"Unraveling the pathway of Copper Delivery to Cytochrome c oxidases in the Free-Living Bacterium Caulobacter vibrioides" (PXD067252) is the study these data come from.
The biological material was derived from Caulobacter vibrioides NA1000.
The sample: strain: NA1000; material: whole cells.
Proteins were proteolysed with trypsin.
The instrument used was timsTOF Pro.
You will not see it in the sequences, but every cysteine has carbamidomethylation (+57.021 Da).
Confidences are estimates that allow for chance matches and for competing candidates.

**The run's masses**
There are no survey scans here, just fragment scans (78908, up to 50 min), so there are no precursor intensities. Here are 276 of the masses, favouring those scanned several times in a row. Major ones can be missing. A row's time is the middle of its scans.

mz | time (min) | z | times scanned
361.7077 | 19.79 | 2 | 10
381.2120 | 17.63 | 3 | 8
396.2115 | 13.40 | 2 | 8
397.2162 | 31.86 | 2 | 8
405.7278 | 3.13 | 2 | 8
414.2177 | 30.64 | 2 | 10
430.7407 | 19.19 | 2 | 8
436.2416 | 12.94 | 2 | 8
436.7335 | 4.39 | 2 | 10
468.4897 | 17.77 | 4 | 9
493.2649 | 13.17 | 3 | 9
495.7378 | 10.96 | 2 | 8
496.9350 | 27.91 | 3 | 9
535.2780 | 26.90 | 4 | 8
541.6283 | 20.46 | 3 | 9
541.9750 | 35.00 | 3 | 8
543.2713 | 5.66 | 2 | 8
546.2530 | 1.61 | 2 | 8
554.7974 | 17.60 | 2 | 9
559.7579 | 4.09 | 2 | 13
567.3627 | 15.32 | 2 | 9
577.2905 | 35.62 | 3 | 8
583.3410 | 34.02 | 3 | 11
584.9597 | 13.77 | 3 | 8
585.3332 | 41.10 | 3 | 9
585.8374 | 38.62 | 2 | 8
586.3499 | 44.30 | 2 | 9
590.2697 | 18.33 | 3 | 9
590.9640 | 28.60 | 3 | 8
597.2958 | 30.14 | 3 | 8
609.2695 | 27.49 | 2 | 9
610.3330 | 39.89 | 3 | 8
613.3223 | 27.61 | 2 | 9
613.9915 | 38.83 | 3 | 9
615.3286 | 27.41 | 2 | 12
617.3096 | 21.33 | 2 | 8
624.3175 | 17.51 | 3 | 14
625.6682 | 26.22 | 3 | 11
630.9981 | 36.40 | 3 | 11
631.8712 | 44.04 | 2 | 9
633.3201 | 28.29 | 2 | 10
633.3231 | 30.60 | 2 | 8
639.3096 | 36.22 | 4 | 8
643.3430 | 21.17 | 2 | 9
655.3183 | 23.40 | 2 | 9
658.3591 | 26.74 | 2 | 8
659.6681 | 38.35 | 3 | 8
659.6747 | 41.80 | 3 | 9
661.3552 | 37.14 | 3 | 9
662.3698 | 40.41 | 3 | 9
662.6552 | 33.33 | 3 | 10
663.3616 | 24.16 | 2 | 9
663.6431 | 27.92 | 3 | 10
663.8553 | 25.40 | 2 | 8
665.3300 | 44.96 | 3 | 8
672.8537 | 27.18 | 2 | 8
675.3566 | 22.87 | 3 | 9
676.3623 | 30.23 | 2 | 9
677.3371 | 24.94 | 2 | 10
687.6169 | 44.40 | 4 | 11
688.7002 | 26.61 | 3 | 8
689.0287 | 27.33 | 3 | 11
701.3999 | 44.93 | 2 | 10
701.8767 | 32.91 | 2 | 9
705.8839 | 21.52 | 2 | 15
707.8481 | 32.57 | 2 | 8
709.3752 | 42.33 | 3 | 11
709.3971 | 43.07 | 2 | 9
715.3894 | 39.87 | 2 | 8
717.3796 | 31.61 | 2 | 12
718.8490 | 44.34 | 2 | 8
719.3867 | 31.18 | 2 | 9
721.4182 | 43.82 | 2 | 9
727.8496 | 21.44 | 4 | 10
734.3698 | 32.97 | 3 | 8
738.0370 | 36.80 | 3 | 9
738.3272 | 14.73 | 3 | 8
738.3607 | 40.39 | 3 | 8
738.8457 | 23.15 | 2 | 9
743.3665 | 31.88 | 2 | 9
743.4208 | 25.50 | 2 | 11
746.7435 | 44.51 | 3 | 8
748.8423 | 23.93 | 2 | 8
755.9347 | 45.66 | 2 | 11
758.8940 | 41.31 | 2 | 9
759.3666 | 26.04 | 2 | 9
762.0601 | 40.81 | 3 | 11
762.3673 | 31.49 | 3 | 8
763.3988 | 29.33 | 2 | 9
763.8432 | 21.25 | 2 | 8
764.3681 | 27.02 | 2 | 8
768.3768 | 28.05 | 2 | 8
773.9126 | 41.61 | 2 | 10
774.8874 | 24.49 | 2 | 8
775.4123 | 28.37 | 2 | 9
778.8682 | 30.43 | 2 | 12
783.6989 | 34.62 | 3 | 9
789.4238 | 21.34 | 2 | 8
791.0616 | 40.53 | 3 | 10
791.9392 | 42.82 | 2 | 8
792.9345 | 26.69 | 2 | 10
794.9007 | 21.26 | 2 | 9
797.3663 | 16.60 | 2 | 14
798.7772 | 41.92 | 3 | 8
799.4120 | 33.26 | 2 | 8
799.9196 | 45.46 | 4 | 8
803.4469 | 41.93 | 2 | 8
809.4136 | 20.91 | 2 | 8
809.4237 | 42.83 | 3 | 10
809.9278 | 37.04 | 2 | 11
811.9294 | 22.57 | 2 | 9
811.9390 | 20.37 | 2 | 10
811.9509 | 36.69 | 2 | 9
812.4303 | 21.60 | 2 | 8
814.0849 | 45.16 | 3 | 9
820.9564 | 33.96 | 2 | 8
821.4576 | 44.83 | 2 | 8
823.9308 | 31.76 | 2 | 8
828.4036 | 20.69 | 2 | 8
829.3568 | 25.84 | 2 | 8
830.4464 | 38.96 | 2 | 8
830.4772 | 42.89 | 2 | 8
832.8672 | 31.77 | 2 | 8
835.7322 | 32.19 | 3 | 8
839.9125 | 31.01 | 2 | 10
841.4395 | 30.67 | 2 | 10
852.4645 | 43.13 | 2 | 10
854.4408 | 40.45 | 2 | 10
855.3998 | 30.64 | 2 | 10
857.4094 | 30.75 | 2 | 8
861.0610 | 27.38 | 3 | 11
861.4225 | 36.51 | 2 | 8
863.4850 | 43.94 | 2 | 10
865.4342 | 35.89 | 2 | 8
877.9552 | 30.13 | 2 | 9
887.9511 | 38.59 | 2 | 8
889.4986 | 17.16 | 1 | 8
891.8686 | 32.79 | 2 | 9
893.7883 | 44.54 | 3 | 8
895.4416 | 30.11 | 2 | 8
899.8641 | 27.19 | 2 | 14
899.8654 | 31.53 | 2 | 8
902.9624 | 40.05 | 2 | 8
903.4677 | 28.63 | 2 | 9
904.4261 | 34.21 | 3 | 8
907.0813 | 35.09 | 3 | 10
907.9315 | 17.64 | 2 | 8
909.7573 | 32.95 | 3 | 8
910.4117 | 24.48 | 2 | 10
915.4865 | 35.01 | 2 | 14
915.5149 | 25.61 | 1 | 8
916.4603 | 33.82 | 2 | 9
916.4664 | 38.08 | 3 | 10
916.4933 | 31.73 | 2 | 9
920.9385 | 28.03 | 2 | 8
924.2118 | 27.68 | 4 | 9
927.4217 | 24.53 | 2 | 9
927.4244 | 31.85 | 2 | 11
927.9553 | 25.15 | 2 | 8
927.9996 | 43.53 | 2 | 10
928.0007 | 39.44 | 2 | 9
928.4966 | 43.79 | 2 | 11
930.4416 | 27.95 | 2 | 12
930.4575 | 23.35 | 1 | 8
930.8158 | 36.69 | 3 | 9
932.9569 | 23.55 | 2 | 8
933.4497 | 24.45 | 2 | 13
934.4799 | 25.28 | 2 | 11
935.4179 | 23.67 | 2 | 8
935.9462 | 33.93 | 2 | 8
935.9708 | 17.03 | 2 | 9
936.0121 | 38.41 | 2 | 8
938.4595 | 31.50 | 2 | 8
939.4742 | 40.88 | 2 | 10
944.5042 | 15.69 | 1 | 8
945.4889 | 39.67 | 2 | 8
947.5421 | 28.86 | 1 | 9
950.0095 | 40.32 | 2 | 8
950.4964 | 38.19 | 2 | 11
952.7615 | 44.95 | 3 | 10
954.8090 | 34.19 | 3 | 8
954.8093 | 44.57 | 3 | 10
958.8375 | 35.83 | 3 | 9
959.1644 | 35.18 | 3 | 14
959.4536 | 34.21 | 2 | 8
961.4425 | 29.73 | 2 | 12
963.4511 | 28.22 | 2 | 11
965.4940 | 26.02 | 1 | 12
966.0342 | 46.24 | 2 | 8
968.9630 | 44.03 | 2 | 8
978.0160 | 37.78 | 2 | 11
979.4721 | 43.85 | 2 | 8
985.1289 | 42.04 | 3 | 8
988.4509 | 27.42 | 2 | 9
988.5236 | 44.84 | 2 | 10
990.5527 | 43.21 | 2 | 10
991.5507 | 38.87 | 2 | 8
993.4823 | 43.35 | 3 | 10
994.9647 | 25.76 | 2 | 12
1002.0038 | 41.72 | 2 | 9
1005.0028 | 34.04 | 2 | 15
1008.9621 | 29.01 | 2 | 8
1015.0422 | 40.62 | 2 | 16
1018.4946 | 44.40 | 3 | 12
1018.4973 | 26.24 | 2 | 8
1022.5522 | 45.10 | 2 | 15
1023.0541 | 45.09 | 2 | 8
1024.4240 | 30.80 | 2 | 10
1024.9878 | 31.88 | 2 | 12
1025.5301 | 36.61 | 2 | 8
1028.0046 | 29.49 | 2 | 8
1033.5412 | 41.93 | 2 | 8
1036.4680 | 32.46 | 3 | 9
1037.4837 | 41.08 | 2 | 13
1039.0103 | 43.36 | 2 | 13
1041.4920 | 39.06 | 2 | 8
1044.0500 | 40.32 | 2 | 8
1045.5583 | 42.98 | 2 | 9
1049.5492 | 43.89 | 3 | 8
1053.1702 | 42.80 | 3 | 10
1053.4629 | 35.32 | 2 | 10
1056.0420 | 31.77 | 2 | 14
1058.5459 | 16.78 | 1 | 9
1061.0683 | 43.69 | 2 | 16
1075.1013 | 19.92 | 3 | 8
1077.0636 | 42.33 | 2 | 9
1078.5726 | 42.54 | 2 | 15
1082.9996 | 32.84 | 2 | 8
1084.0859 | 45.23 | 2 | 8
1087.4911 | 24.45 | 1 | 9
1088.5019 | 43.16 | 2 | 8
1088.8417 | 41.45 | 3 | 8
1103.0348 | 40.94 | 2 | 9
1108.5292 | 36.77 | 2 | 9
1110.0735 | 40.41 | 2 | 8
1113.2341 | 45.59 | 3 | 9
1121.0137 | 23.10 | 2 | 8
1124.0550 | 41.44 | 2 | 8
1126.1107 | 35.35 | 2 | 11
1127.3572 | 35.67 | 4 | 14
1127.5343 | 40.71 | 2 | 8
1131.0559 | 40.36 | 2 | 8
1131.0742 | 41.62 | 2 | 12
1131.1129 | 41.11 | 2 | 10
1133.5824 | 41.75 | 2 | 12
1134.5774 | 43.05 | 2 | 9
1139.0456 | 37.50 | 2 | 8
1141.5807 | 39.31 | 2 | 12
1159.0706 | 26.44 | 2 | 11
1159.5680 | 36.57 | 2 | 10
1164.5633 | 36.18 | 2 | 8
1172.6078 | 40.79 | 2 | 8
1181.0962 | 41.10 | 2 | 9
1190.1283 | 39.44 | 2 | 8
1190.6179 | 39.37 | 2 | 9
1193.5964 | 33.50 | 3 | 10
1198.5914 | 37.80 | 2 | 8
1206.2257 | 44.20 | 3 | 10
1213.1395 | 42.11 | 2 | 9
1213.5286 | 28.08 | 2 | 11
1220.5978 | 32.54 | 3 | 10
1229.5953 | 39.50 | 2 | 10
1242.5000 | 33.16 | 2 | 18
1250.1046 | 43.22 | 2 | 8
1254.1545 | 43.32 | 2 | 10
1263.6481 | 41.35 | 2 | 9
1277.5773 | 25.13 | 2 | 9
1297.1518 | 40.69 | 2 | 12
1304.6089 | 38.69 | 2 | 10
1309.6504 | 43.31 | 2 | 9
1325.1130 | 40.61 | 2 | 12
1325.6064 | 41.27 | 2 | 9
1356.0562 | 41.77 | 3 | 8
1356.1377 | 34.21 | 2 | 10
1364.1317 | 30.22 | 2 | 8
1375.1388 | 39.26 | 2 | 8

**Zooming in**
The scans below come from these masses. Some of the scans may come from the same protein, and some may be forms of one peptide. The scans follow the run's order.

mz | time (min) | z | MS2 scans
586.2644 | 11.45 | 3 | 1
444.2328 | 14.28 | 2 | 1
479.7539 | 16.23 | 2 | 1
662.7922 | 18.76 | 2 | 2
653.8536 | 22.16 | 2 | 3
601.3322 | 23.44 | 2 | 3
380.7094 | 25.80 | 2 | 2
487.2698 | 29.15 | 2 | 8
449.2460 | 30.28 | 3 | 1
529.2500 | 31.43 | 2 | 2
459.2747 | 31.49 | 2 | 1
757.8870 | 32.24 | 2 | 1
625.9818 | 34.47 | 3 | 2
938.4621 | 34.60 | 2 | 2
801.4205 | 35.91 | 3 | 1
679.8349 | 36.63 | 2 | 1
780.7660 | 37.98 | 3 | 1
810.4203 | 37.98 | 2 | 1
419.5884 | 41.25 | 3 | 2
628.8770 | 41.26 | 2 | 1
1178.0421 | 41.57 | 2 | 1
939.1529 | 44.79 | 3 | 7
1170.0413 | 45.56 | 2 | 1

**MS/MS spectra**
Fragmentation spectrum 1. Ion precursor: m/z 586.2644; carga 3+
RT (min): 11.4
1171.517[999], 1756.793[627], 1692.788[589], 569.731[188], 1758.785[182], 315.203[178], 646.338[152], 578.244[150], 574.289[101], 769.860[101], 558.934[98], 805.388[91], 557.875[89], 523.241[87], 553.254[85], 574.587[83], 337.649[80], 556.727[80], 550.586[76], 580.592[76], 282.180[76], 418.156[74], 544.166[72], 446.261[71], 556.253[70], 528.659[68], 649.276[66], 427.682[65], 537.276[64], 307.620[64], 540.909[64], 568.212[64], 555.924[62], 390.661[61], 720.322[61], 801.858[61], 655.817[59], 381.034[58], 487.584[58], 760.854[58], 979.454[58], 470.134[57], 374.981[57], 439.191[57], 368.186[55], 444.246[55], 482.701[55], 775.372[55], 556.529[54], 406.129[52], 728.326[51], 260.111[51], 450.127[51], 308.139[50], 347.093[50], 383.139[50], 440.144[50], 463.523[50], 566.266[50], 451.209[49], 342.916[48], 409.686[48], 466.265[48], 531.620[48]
Peak assignments:
y3	315.203
b7(2+)	390.661
y4	444.246
b9-H2O(2+)	482.701
b5-H2O	568.212
precursor-NH3(3+)	580.592
y6	646.338
y14-H2O(2+)	760.854
y14(2+)	769.860
y7	775.372
y15(2+)	805.388
precursor	1756.793
Best hit: M(ox)ATEHHGTTETTEAPK (90%)
Source protein: ATP synthase subunit b (atpF, A0A0H3C3F7)

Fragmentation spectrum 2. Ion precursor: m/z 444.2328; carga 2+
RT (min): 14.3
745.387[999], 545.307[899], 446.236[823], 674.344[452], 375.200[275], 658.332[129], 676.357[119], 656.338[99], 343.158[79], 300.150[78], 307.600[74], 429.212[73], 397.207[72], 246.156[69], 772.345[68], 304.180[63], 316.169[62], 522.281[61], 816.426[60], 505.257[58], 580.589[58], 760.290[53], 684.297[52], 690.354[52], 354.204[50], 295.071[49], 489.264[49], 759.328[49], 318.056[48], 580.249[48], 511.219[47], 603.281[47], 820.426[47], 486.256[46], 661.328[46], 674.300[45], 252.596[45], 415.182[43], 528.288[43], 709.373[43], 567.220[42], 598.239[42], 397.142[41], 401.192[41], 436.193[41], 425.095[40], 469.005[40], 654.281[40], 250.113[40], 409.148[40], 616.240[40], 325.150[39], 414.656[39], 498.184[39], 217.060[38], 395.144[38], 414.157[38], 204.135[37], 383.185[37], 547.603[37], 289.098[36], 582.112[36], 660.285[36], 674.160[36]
Peak assignments:
y2	246.156
b4-H2O	325.150
b4	343.158
y3	375.200
y4-NH3	429.212
y4	446.236
y5-NH3	528.288
y5	545.307
y6-H2O	656.338
y6	674.344
y7	745.387
y8	816.426
Best hit: AAAEVAEAR (99%)
Source protein: ATP synthase subunit b (atpF, A0A0H3C3F7)

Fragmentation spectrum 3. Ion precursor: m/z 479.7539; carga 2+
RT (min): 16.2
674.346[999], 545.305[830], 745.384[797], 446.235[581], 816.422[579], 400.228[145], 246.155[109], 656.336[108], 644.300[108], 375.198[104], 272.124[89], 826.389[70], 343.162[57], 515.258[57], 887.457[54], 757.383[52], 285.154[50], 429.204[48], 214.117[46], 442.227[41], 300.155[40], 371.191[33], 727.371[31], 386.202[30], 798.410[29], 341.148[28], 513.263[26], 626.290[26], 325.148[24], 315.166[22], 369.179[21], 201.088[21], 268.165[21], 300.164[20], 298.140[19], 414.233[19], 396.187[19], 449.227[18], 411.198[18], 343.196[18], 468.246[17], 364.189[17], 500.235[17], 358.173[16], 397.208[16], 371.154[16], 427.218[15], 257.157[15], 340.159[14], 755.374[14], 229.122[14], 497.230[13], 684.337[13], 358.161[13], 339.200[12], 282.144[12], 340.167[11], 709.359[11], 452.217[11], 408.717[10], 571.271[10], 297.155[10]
Relative to scan 2, the neutral mass is about 71.04 Da heavier. Shared peaks include scan 2's y2, y3, y4, y5, y6, y7 and y8.
Peak assignments:
b3	214.117
y2	246.155
internal AAE	272.124
internal AEV-H2O	282.144
b4	285.154
internal AEV	300.155
internal AAAE	343.162
y3-NH3	358.173
y7-H2O(2+)	364.189
internal AAEV	371.191
y3	375.198
b5-H2O	396.187
y8(2+)	408.717
y4-NH3	429.204
y4	446.235
b6	513.263
y5	545.305
y6-H2O	656.336
y6	674.346
y7-H2O	727.371
y7	745.384
y8-H2O	798.410
y8	816.422
y9	887.457
Best hit: AAAAEVAEAR (99%)
Source protein: ATP synthase subunit b (atpF, A0A0H3C3F7)
Likely interfering peptide: EAIEDPQR/2 at m/z 479.24, with b2 201.088, y3 400.228, y4 515.258, y5 644.300, y6 757.383

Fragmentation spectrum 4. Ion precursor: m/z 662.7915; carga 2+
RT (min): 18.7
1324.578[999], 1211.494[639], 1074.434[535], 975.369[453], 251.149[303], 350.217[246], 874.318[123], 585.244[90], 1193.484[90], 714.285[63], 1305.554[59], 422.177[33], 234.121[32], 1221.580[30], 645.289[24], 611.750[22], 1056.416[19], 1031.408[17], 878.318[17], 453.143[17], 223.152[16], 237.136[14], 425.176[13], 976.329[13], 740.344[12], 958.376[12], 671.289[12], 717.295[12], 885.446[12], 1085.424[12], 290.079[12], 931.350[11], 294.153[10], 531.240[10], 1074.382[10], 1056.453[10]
Peak assignments:
a2	223.152
internal HV	237.136
b2	251.149
internal CE	290.079
b3	350.217
y3	422.177
internal CEY	453.143
y4	585.244
y5	714.285
b6	740.344
y6	874.318
y7	975.369
y8-H2O	1056.416
y8	1074.434
y9-H2O	1193.484
y9	1211.494
precursor	1324.578
Best hit: IHVTCEYCSR (99%)
Source protein: 33 kDa chaperonin (hslO, B8GYL6)

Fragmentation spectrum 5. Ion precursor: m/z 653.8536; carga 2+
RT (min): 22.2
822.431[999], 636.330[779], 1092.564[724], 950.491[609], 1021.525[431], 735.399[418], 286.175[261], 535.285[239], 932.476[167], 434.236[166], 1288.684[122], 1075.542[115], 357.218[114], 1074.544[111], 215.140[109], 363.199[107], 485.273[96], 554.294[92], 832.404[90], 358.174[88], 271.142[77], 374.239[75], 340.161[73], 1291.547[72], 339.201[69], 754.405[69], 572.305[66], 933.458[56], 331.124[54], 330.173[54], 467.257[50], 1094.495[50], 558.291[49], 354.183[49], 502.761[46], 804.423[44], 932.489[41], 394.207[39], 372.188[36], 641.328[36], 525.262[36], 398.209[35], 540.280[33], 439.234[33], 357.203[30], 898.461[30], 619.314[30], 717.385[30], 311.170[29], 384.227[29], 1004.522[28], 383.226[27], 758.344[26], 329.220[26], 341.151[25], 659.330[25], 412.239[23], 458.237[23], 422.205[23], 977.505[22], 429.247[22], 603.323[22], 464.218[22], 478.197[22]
Peak assignments:
b2	215.140
internal AAQ	271.142
b3	286.175
b4-H2O	339.201
internal AAQS	358.174
y3	363.199
internal IAAQ	384.227
y4	434.236
b5-H2O	467.257
b5	485.273
y5	535.285
b6-H2O	554.294
b6	572.305
y12(2+)	603.323
y6	636.330
y7-H2O	717.385
y7	735.399
b8-H2O	754.405
y8-H2O	804.423
y8	822.431
y9-H2O	932.476
y9-NH3	933.458
y9	950.491
y10	1021.525
y11-H2O	1074.544
y11-NH3	1075.542
y11	1092.564
Best hit: TIAAQSVTTATSR (99%)
Source protein: Cation pump-linked membrane protein fixH (fixH, A0A0H3C9G3)

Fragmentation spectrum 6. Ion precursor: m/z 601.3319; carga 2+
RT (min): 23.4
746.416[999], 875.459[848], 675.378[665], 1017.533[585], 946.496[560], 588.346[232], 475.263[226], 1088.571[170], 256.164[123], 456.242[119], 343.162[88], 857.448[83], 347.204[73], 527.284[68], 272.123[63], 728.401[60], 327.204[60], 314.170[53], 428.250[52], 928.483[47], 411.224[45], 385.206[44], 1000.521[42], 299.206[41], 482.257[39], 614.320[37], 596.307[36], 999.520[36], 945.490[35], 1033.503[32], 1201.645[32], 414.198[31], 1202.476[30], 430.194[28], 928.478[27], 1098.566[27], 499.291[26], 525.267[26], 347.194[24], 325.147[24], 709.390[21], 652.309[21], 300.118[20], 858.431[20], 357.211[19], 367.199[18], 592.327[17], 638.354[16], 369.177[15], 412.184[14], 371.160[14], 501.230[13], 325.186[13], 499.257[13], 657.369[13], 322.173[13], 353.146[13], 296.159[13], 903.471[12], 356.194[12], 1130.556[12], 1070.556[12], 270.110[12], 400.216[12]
Peak assignments:
b3	256.164
internal AAE	272.123
a4	299.206
b4	327.204
internal AAAE	343.162
y3	347.204
internal ASIQ	400.216
a5	428.250
b5	456.242
y4	475.263
a6	499.291
b6	527.284
y5	588.346
precursor-H2O(2+)	592.327
b7-H2O	596.307
b7	614.320
y6-H2O	657.369
y6	675.378
b8-H2O	709.390
y7-H2O	728.401
y7	746.416
y8-H2O	857.448
y8-NH3	858.431
y8	875.459
y9-H2O	928.483
y9	946.496
y10-H2O	999.520
y10-H2O 13C	1000.521
y10	1017.533
y11-H2O	1070.556
y11	1088.571
Best hit: LAAAEASIQTAR (99%)
Source protein: ATP synthase subunit b (atpF, A0A0H3C3F7)

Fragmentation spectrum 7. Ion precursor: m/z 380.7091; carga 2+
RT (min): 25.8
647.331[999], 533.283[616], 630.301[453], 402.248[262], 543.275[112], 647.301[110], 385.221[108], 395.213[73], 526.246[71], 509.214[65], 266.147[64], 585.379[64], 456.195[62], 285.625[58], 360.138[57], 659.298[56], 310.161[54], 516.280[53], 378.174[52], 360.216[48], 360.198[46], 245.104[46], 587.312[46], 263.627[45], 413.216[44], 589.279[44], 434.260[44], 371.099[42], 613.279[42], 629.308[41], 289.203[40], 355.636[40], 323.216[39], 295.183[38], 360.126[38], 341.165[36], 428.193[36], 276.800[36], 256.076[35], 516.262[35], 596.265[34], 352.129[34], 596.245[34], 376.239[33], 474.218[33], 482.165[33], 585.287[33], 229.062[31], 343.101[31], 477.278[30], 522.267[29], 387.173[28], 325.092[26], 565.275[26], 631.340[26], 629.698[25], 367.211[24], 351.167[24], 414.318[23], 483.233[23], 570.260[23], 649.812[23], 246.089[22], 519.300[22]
Peak assignments: no assignments
Best hit: unknown

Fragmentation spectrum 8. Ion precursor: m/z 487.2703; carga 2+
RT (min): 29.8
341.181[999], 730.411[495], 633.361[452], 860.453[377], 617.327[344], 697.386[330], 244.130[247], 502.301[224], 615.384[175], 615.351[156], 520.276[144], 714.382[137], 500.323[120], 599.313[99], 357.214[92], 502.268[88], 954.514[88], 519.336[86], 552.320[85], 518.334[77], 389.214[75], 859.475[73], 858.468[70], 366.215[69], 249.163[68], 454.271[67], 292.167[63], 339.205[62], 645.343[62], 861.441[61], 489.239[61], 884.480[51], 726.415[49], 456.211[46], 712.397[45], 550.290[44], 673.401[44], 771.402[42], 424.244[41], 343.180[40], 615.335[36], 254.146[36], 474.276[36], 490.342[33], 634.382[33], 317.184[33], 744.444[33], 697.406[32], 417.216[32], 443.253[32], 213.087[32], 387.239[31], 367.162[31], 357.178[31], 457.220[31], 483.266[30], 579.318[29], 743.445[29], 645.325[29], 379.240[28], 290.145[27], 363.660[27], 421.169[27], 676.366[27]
Peak assignments:
internal DP	213.087
y3	244.130
a2	249.163
internal YK	292.167
b5(2+)	317.184
y4	341.181
internal KLD	357.214
internal DPPG	367.162
b3-H2O	387.239
y5	456.211
a4	490.342
b4-H2O	500.323
b4	518.334
internal YKLD	520.276
b5-H2O	615.351
b5	633.361
y7	697.386
b6-H2O	712.397
b6	730.411
y8	860.453
b8	884.480
Best hit: IYKLDPPGA (99%)
Source protein: 33 kDa chaperonin (hslO, B8GYL6)

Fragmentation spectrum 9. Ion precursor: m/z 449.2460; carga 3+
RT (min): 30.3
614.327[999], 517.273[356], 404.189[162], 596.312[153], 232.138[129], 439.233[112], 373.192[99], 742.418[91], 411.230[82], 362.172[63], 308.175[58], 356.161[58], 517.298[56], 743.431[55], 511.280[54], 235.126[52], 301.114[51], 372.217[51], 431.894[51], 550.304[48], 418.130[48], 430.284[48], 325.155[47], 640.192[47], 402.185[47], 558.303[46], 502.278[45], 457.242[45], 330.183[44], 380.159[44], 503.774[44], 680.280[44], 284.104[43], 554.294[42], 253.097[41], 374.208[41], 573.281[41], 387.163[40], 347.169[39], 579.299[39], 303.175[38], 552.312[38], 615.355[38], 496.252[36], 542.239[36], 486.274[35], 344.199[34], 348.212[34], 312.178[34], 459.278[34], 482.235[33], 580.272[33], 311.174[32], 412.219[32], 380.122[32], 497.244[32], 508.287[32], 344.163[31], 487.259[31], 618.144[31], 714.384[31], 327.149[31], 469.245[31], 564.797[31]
Peak assignments:
y2	232.138
y3	347.169
y4-NH3	387.163
y4	404.189
b4-H2O	439.233
b4	457.242
y9(2+)	502.278
y5	517.273
y10-NH3(2+)	550.304
y6-H2O	596.312
y6	614.327
b6-H2O	714.384
y7	742.418
Best hit: QTLNFKPLGDGR (99%)
Source protein: Cation pump-linked membrane protein fixH (fixH, A0A0H3C9G3)

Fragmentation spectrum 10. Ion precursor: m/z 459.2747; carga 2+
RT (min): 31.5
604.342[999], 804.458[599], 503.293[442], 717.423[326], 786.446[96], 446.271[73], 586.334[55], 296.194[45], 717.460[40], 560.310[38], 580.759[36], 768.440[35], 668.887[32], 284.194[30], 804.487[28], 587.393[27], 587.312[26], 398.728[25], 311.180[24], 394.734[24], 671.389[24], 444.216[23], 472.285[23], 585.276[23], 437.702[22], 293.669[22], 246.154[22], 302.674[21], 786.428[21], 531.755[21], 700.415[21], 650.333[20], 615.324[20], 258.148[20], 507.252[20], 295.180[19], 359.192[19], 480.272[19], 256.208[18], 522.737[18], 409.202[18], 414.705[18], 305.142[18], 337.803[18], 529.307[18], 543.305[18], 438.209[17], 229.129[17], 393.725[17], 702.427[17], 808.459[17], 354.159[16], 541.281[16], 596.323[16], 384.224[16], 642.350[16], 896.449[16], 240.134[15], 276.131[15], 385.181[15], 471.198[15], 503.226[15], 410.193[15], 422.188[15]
Peak assignments:
y2-NH3	229.129
y2	246.154
y6-H2O(2+)	293.669
b3-H2O	296.194
y6(2+)	302.674
internal SLTG	359.192
y8-H2O(2+)	393.725
y4	446.271
y5	503.293
y6-H2O	586.334
y6-NH3	587.312
y6	604.342
y7	717.423
y8-H2O	786.446
y8	804.458
Best hit: LSLTGSLAR (99%)
Source protein: Cation pump-linked membrane protein fixH (fixH, A0A0H3C9G3)

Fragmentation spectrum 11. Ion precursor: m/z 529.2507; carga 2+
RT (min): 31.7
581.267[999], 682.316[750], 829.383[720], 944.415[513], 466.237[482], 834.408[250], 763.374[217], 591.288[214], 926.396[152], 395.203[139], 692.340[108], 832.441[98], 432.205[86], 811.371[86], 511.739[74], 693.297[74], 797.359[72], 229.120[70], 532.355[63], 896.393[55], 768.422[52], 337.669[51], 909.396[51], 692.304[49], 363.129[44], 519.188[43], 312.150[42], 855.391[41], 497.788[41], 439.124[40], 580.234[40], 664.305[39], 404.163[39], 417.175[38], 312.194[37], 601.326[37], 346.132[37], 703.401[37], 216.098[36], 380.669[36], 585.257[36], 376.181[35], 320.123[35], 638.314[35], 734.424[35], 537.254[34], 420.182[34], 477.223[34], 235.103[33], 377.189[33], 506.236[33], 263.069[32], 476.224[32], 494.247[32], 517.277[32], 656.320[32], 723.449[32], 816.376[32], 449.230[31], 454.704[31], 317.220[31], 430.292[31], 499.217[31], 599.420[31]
Peak assignments:
b2	229.120
b3	376.181
y3	395.203
y4	466.237
y5	581.267
y6-H2O	664.305
y6	682.316
y7-H2O	811.371
y7	829.383
y8-H2O	926.396
y8	944.415
Best hit: LDFTDAYGR (99%)
Source protein: Zinc-dependent metalloprotease, MMP subfamily 2 (CCNA_03467, A0A0H3CF07)

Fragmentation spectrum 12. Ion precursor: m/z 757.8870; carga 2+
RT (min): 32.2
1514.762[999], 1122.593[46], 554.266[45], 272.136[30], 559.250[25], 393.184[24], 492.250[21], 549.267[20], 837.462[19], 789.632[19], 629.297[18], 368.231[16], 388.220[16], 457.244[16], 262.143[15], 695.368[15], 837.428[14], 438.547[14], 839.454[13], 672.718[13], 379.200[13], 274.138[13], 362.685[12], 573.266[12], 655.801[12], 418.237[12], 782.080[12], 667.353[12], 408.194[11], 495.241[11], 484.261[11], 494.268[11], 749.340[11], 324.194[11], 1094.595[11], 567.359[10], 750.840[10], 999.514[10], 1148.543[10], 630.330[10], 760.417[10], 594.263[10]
Peak assignments:
y2	262.143
b2	272.136
b7(2+)	362.685
y3	393.184
b4-H2O	408.194
y4	492.250
y5	549.267
b5	554.266
b6	667.353
b8	837.462
a11	1094.595
b11	1122.593
precursor	1514.762
Best hit: RDPGQLGLEGVMDK (99%)
Source protein: Zinc-dependent metalloprotease, MMP subfamily 2 (CCNA_03467, A0A0H3CF07)

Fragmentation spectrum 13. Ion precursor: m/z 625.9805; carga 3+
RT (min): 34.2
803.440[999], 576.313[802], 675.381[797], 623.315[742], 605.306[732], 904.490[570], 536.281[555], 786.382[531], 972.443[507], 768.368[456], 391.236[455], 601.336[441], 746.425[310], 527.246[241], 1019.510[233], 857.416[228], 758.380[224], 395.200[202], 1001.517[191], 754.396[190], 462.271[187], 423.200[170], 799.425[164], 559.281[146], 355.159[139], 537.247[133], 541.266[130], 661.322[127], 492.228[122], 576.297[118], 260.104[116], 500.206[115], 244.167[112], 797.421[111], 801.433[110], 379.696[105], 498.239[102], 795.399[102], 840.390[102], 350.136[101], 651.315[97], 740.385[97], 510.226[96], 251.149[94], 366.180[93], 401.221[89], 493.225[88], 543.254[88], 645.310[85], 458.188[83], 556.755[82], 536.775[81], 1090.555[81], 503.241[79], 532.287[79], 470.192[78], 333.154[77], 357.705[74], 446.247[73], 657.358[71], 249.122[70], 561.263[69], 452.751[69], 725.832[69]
Peak assignments:
y2	244.167
b2	251.149
internal NAF	333.154
internal YAD	350.136
b3	366.180
y3	391.236
b4	423.200
y9(2+)	452.751
y4	462.271
b5	536.281
y11-H2O(2+)	536.775
b10(2+)	537.247
b11-H2O(2+)	556.755
y5-NH3	559.281
y5	576.313
b6-H2O	605.306
b6	623.315
y6	675.381
y7	746.425
a7	758.380
b7-H2O	768.368
b7	786.382
y8	803.440
b8	857.416
y9	904.490
b9	972.443
y10-H2O	1001.517
y10	1019.510
y11	1090.555
Best hit: LHDGLSYADTGAVNAFPK (99%)
Source protein: Zinc-dependent metalloprotease, MMP subfamily 2 (CCNA_03467, A0A0H3CF07)

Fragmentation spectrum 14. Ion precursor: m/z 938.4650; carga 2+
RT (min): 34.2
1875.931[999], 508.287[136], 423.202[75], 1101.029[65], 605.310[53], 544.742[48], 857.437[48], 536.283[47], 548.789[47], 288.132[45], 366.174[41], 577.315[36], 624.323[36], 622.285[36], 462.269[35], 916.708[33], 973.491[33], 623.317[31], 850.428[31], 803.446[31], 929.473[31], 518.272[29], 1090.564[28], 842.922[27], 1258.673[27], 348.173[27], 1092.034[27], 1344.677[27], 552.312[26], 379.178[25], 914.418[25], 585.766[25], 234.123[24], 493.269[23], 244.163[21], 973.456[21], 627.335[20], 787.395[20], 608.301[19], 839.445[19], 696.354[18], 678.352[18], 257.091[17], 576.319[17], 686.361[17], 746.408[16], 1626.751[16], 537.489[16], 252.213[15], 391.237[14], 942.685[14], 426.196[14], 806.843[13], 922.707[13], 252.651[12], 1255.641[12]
The same neutral mass as scan 13, in a different charge state and at about the same time. Shared peaks include that scan's b6, y2, y3, y4, y5, y7, y8 and y11.
Peak assignments:
y2	244.163
b3-H2O	348.173
b3	366.174
y3	391.237
b4	423.202
y4	462.269
a5	508.287
b5-H2O	518.272
b5	536.283
y5	576.319
b6-H2O	605.310
b6	623.317
y7	746.408
y8	803.446
precursor-H2O(2+)	929.473
y11	1090.564
precursor	1875.931
Best hit: LHDGLSYADTGAVNAFPK (99%)
Source protein: Zinc-dependent metalloprotease, MMP subfamily 2 (CCNA_03467, A0A0H3CF07)

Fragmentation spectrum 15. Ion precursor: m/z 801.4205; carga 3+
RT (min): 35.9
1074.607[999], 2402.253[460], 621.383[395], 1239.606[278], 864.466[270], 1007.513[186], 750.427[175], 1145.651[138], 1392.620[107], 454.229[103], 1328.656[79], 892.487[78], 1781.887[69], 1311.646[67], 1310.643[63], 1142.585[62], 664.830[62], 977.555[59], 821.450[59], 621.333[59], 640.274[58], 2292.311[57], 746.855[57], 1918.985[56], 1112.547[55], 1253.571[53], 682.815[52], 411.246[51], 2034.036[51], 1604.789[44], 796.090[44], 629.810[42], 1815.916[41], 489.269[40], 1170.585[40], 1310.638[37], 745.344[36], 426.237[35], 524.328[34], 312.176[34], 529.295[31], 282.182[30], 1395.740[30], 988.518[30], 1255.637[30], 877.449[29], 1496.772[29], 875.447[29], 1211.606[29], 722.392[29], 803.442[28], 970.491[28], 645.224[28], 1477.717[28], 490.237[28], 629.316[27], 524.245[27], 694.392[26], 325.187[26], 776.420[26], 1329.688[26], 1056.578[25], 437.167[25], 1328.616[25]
Peak assignments:
internal APL	282.182
y2	312.176
internal PLN	325.187
y3	411.246
internal ADYS	437.167
internal PLNE	454.229
y4	524.328
y9-NH3(2+)	529.295
b6	621.333
y5	621.383
b12(2+)	629.316
b13(2+)	664.830
a7	694.392
b7	722.392
y6	750.427
b8-H2O	803.442
b8	821.450
y7	864.466
b9	892.487
y8	977.555
b10	1007.513
y9-H2O	1056.578
y9	1074.607
a11	1142.585
y10	1145.651
b11	1170.585
b12-H2O	1239.606
b13-H2O	1310.638
b13	1328.656
y12	1395.740
b17	1781.887
y17	1918.985
y18	2034.036
precursor	2402.253
Best hit: VGVIDHTVADYSAPLNEPIVHR (99%)
Source protein: Zinc-dependent metalloprotease, MMP subfamily 2 (CCNA_03467, A0A0H3CF07)

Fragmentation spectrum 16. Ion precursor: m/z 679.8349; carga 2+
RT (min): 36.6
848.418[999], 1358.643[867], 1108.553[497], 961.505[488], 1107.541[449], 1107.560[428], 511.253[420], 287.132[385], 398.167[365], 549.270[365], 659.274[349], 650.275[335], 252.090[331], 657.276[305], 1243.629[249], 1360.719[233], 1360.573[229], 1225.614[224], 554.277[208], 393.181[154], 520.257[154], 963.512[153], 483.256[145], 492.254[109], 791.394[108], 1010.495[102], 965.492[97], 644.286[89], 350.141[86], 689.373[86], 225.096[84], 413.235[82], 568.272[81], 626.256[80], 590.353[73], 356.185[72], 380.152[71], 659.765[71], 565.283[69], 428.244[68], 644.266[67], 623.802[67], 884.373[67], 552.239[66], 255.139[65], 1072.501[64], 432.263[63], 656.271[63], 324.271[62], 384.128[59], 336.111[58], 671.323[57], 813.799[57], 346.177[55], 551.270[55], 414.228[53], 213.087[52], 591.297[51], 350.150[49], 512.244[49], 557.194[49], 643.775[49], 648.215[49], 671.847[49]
Compared with scan 12, this peptide measures about 156.10 Da lighter. The peaks in common include scan 12's y3, y4 and y5. Shifted by that mass: that scan's b5 to 398.167 (b4 here), b6 to 511.253 (b5 here).
Peak assignments:
b2	213.087
b4-H2O	380.152
y3	393.181
b4	398.167
a5	483.256
y4	492.254
b5	511.253
y5	549.270
y11-NH3(2+)	565.283
b6	568.272
precursor-NH3(2+)	671.323
y7	791.394
y8	848.418
y9	961.505
y12-H2O	1225.614
y12	1243.629
Best hit: DPGQLGLEGVMDK (99%)
Source protein: Zinc-dependent metalloprotease, MMP subfamily 2 (CCNA_03467, A0A0H3CF07)

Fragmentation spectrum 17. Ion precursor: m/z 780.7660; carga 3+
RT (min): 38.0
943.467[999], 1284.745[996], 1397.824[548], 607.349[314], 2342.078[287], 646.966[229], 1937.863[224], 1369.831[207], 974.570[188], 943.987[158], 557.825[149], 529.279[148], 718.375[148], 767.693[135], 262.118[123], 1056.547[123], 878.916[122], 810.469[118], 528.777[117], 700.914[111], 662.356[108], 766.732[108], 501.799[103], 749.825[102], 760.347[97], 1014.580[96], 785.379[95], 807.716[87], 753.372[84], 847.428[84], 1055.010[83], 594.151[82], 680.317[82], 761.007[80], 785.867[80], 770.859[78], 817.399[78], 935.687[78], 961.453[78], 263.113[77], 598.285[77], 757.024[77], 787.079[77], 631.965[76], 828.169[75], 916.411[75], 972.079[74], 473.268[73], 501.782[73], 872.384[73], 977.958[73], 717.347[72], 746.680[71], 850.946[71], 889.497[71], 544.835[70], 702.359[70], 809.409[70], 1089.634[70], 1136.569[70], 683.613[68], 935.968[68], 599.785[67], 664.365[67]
Peak assignments:
y9(2+)	528.777
y9(2+) 13C	529.279
b10(2+)	557.825
b11(2+)	607.349
y15(2+)	850.946
b17(2+)	889.497
y8	943.467
y9	1056.547
b12	1284.745
a13	1369.831
b13	1397.824
Best hit: NVTLVLHHSLVALPEPGYQPR (90%)
Source protein: Zinc-dependent metalloprotease, MMP subfamily 2 (CCNA_03467, A0A0H3CF07)

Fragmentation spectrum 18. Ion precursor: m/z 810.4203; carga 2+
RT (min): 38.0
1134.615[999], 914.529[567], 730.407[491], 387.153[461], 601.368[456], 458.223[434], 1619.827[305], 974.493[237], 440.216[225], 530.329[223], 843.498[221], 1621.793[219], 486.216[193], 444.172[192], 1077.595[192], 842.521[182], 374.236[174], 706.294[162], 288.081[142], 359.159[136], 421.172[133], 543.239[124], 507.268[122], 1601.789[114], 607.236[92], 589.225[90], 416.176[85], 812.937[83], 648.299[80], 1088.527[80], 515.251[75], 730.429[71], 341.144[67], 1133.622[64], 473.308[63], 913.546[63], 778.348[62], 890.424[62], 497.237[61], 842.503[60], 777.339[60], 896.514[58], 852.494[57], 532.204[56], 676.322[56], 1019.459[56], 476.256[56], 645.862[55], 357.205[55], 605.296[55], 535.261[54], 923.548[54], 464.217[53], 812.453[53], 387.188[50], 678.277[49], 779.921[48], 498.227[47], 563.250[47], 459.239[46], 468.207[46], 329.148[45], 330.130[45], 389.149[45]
Peak assignments: no assignments
Best hit: not identified
A peptide near this m/z would explain some peaks: VDDGVGYALQAGVNIK/2 at m/z 809.92, with b3 330.130, b4 387.153, y4 473.308, b5 486.216, y5 530.329, b6 543.239, y6 601.368, b8 777.339, b9 890.424, y9 913.546

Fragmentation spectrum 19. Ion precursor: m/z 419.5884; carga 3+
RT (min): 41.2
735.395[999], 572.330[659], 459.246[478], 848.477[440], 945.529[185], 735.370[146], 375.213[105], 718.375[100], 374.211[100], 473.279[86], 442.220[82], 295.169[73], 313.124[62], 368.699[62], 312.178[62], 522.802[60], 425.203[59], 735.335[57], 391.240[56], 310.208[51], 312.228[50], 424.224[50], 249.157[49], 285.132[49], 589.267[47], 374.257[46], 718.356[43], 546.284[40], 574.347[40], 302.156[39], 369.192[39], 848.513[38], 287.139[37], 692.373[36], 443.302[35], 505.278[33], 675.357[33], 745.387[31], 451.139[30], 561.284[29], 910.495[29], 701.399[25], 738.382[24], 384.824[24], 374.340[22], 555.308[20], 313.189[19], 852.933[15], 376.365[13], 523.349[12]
Peak assignments:
internal FH	285.132
y2	312.178
b3	312.228
internal YIF	424.224
y3-NH3	442.220
y3	459.246
internal VPIY	473.279
y8(2+)	522.802
y4-NH3	555.308
internal YIFH	561.284
y4	572.330
y5	735.395
y6	848.477
y7	945.529
Best hit: VIVPIYIFHR (99%)
Source protein: Zinc-dependent metalloprotease, MMP subfamily 2 (CCNA_03467, A0A0H3CF07)

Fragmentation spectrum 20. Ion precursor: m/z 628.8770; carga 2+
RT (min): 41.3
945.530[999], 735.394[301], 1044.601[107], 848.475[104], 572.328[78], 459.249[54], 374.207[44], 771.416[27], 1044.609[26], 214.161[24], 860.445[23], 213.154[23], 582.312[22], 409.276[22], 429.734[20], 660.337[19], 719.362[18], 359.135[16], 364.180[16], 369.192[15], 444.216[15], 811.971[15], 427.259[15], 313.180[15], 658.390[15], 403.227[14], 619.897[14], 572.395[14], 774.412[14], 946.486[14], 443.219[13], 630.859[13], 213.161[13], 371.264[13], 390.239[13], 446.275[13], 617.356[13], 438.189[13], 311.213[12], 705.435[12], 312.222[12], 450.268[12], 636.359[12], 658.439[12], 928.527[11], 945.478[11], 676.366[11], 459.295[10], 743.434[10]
Same neutral mass as scan 19, at another charge and at about the same time. Shared peaks include that scan's b3, y3, y4, y5, y6 and y7.
Peak assignments:
b2	213.161
b3	312.222
internal PIY	374.207
internal IYI	390.239
b4	409.276
y3	459.249
y4	572.328
y5	735.394
internal PIYIFH	771.416
y6	848.475
y7	945.530
y8	1044.601
Best hit: VIVPIYIFHR (99%)
Source protein: Zinc-dependent metalloprotease, MMP subfamily 2 (CCNA_03467, A0A0H3CF07)

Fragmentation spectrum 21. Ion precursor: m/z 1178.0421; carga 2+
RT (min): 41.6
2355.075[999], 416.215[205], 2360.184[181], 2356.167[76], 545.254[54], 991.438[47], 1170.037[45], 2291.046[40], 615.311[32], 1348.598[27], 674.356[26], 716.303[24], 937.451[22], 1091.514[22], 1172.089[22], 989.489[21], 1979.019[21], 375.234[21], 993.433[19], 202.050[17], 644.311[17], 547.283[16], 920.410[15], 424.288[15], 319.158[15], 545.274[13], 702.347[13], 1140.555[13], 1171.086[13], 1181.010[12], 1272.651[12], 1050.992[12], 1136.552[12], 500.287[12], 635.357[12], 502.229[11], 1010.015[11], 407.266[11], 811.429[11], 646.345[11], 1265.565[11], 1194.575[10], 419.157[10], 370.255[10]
Peak assignments:
y3	319.158
y4	416.215
b5	500.287
y5	545.254
b6	615.311
a7	674.356
b7	702.347
y8	920.410
b10-H2O	989.489
y9	991.438
b12	1265.565
y12	1348.598
precursor	2355.075
Best hit: IGVVMDSFSAEEVAEM(ox)VEPDGK (90%)
Source protein: 33 kDa chaperonin (hslO, B8GYL6)

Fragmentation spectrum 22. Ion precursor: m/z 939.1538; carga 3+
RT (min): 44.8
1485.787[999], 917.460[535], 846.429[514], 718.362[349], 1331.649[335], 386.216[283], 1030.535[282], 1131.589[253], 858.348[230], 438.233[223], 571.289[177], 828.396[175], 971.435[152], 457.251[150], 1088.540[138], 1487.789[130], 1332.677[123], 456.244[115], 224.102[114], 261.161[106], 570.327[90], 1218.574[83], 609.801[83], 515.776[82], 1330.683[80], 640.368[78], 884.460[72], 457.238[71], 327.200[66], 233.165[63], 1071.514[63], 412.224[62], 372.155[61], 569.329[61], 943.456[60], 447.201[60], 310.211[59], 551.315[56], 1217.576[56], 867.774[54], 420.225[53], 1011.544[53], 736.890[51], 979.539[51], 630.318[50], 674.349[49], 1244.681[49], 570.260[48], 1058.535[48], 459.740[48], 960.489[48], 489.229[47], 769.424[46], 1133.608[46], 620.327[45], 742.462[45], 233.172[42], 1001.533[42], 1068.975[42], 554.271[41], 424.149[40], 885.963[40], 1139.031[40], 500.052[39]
Peak assignments: no assignments
Best hit: no confident match

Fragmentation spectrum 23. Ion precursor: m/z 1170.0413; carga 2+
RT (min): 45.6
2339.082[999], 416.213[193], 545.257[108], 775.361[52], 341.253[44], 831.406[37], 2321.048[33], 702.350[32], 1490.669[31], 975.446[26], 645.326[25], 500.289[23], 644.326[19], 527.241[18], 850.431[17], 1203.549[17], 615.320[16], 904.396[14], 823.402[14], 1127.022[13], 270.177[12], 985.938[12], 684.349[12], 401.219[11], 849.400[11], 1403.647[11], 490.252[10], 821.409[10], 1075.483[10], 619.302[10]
Relative to scan 21, the neutral mass is about 16.00 Da lighter. The peaks in common include that scan's b5, b6, b7, y4 and y5. Shifted by that mass: that scan's y8 to 904.396, y9 to 975.446.
Peak assignments:
b3	270.177
y4	416.213
b5	500.289
y5-H2O	527.241
y5	545.257
b6	615.320
y6	644.326
b7-H2O	684.349
b7	702.350
y7	775.361
b8-H2O	831.406
y8	904.396
y9	975.446
y18(2+)	985.938
y11	1203.549
y13	1403.647
y14	1490.669
precursor	2339.082
Best hit: IGVVMDSFSAEEVAEMVEPDGK (99%)
Source protein: 33 kDa chaperonin (hslO, B8GYL6)

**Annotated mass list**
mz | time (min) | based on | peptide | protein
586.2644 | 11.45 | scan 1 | M(ox)ATEHHGTTETTEAPK | atpF
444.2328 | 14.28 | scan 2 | AAAEVAEAR | atpF
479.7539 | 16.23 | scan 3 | AAAAEVAEAR | atpF
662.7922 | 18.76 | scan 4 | IHVTCEYCSR | hslO
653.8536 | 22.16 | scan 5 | TIAAQSVTTATSR | fixH
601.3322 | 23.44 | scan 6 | LAAAEASIQTAR | atpF
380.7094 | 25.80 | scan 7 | unknown | -
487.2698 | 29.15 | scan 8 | IYKLDPPGA | hslO
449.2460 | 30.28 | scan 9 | QTLNFKPLGDGR | fixH
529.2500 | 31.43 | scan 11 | LDFTDAYGR | Zinc-dependent metalloprotease, MMP subfamily 2 (A0A0H3CF07)
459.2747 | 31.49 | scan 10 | LSLTGSLAR | fixH
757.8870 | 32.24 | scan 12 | RDPGQLGLEGVMDK | Zinc-dependent metalloprotease, MMP subfamily 2 (A0A0H3CF07)
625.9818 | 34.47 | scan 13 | LHDGLSYADTGAVNAFPK | Zinc-dependent metalloprotease, MMP subfamily 2 (A0A0H3CF07)
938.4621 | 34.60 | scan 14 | LHDGLSYADTGAVNAFPK | Zinc-dependent metalloprotease, MMP subfamily 2 (A0A0H3CF07)
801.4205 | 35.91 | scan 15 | VGVIDHTVADYSAPLNEPIVHR | Zinc-dependent metalloprotease, MMP subfamily 2 (A0A0H3CF07)
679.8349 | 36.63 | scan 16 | DPGQLGLEGVMDK | Zinc-dependent metalloprotease, MMP subfamily 2 (A0A0H3CF07)
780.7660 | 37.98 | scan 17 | NVTLVLHHSLVALPEPGYQPR | Zinc-dependent metalloprotease, MMP subfamily 2 (A0A0H3CF07)
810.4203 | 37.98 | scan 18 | unknown | -
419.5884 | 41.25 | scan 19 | VIVPIYIFHR | Zinc-dependent metalloprotease, MMP subfamily 2 (A0A0H3CF07)
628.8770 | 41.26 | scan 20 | VIVPIYIFHR | Zinc-dependent metalloprotease, MMP subfamily 2 (A0A0H3CF07)
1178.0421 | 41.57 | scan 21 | IGVVMDSFSAEEVAEM(ox)VEPDGK | hslO
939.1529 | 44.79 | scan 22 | unknown | -
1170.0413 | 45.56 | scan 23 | IGVVMDSFSAEEVAEMVEPDGK | hslO

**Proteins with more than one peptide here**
- Scans 1, 2, 3 and 6: 4 peptides of ATP synthase subunit b (atpF, A0A0H3C3F7). These scans cover residues 1-16, 87-96 and 129-140 of its 177 residues.
- Scans 4, 8, 21 and 23: 3 peptides of 33 kDa chaperonin (hslO, B8GYL6). These scans cover residues 262-302 of its 302 residues.
- Scans 5, 9 and 10: 3 peptides of Cation pump-linked membrane protein fixH (fixH, A0A0H3C9G3). These scans cover residues 2-14, 106-114 and 122-133 of its 166 residues.
- Scans 11, 12, 13, 14, 15, 16, 17, 19 and 20: 7 peptides of Zinc-dependent metalloprotease, MMP subfamily 2 (CCNA_03467, A0A0H3CF07). These scans cover residues 188-205, 233-253, 259-280, 470-478, 579-588 and 704-717 of its 834 residues.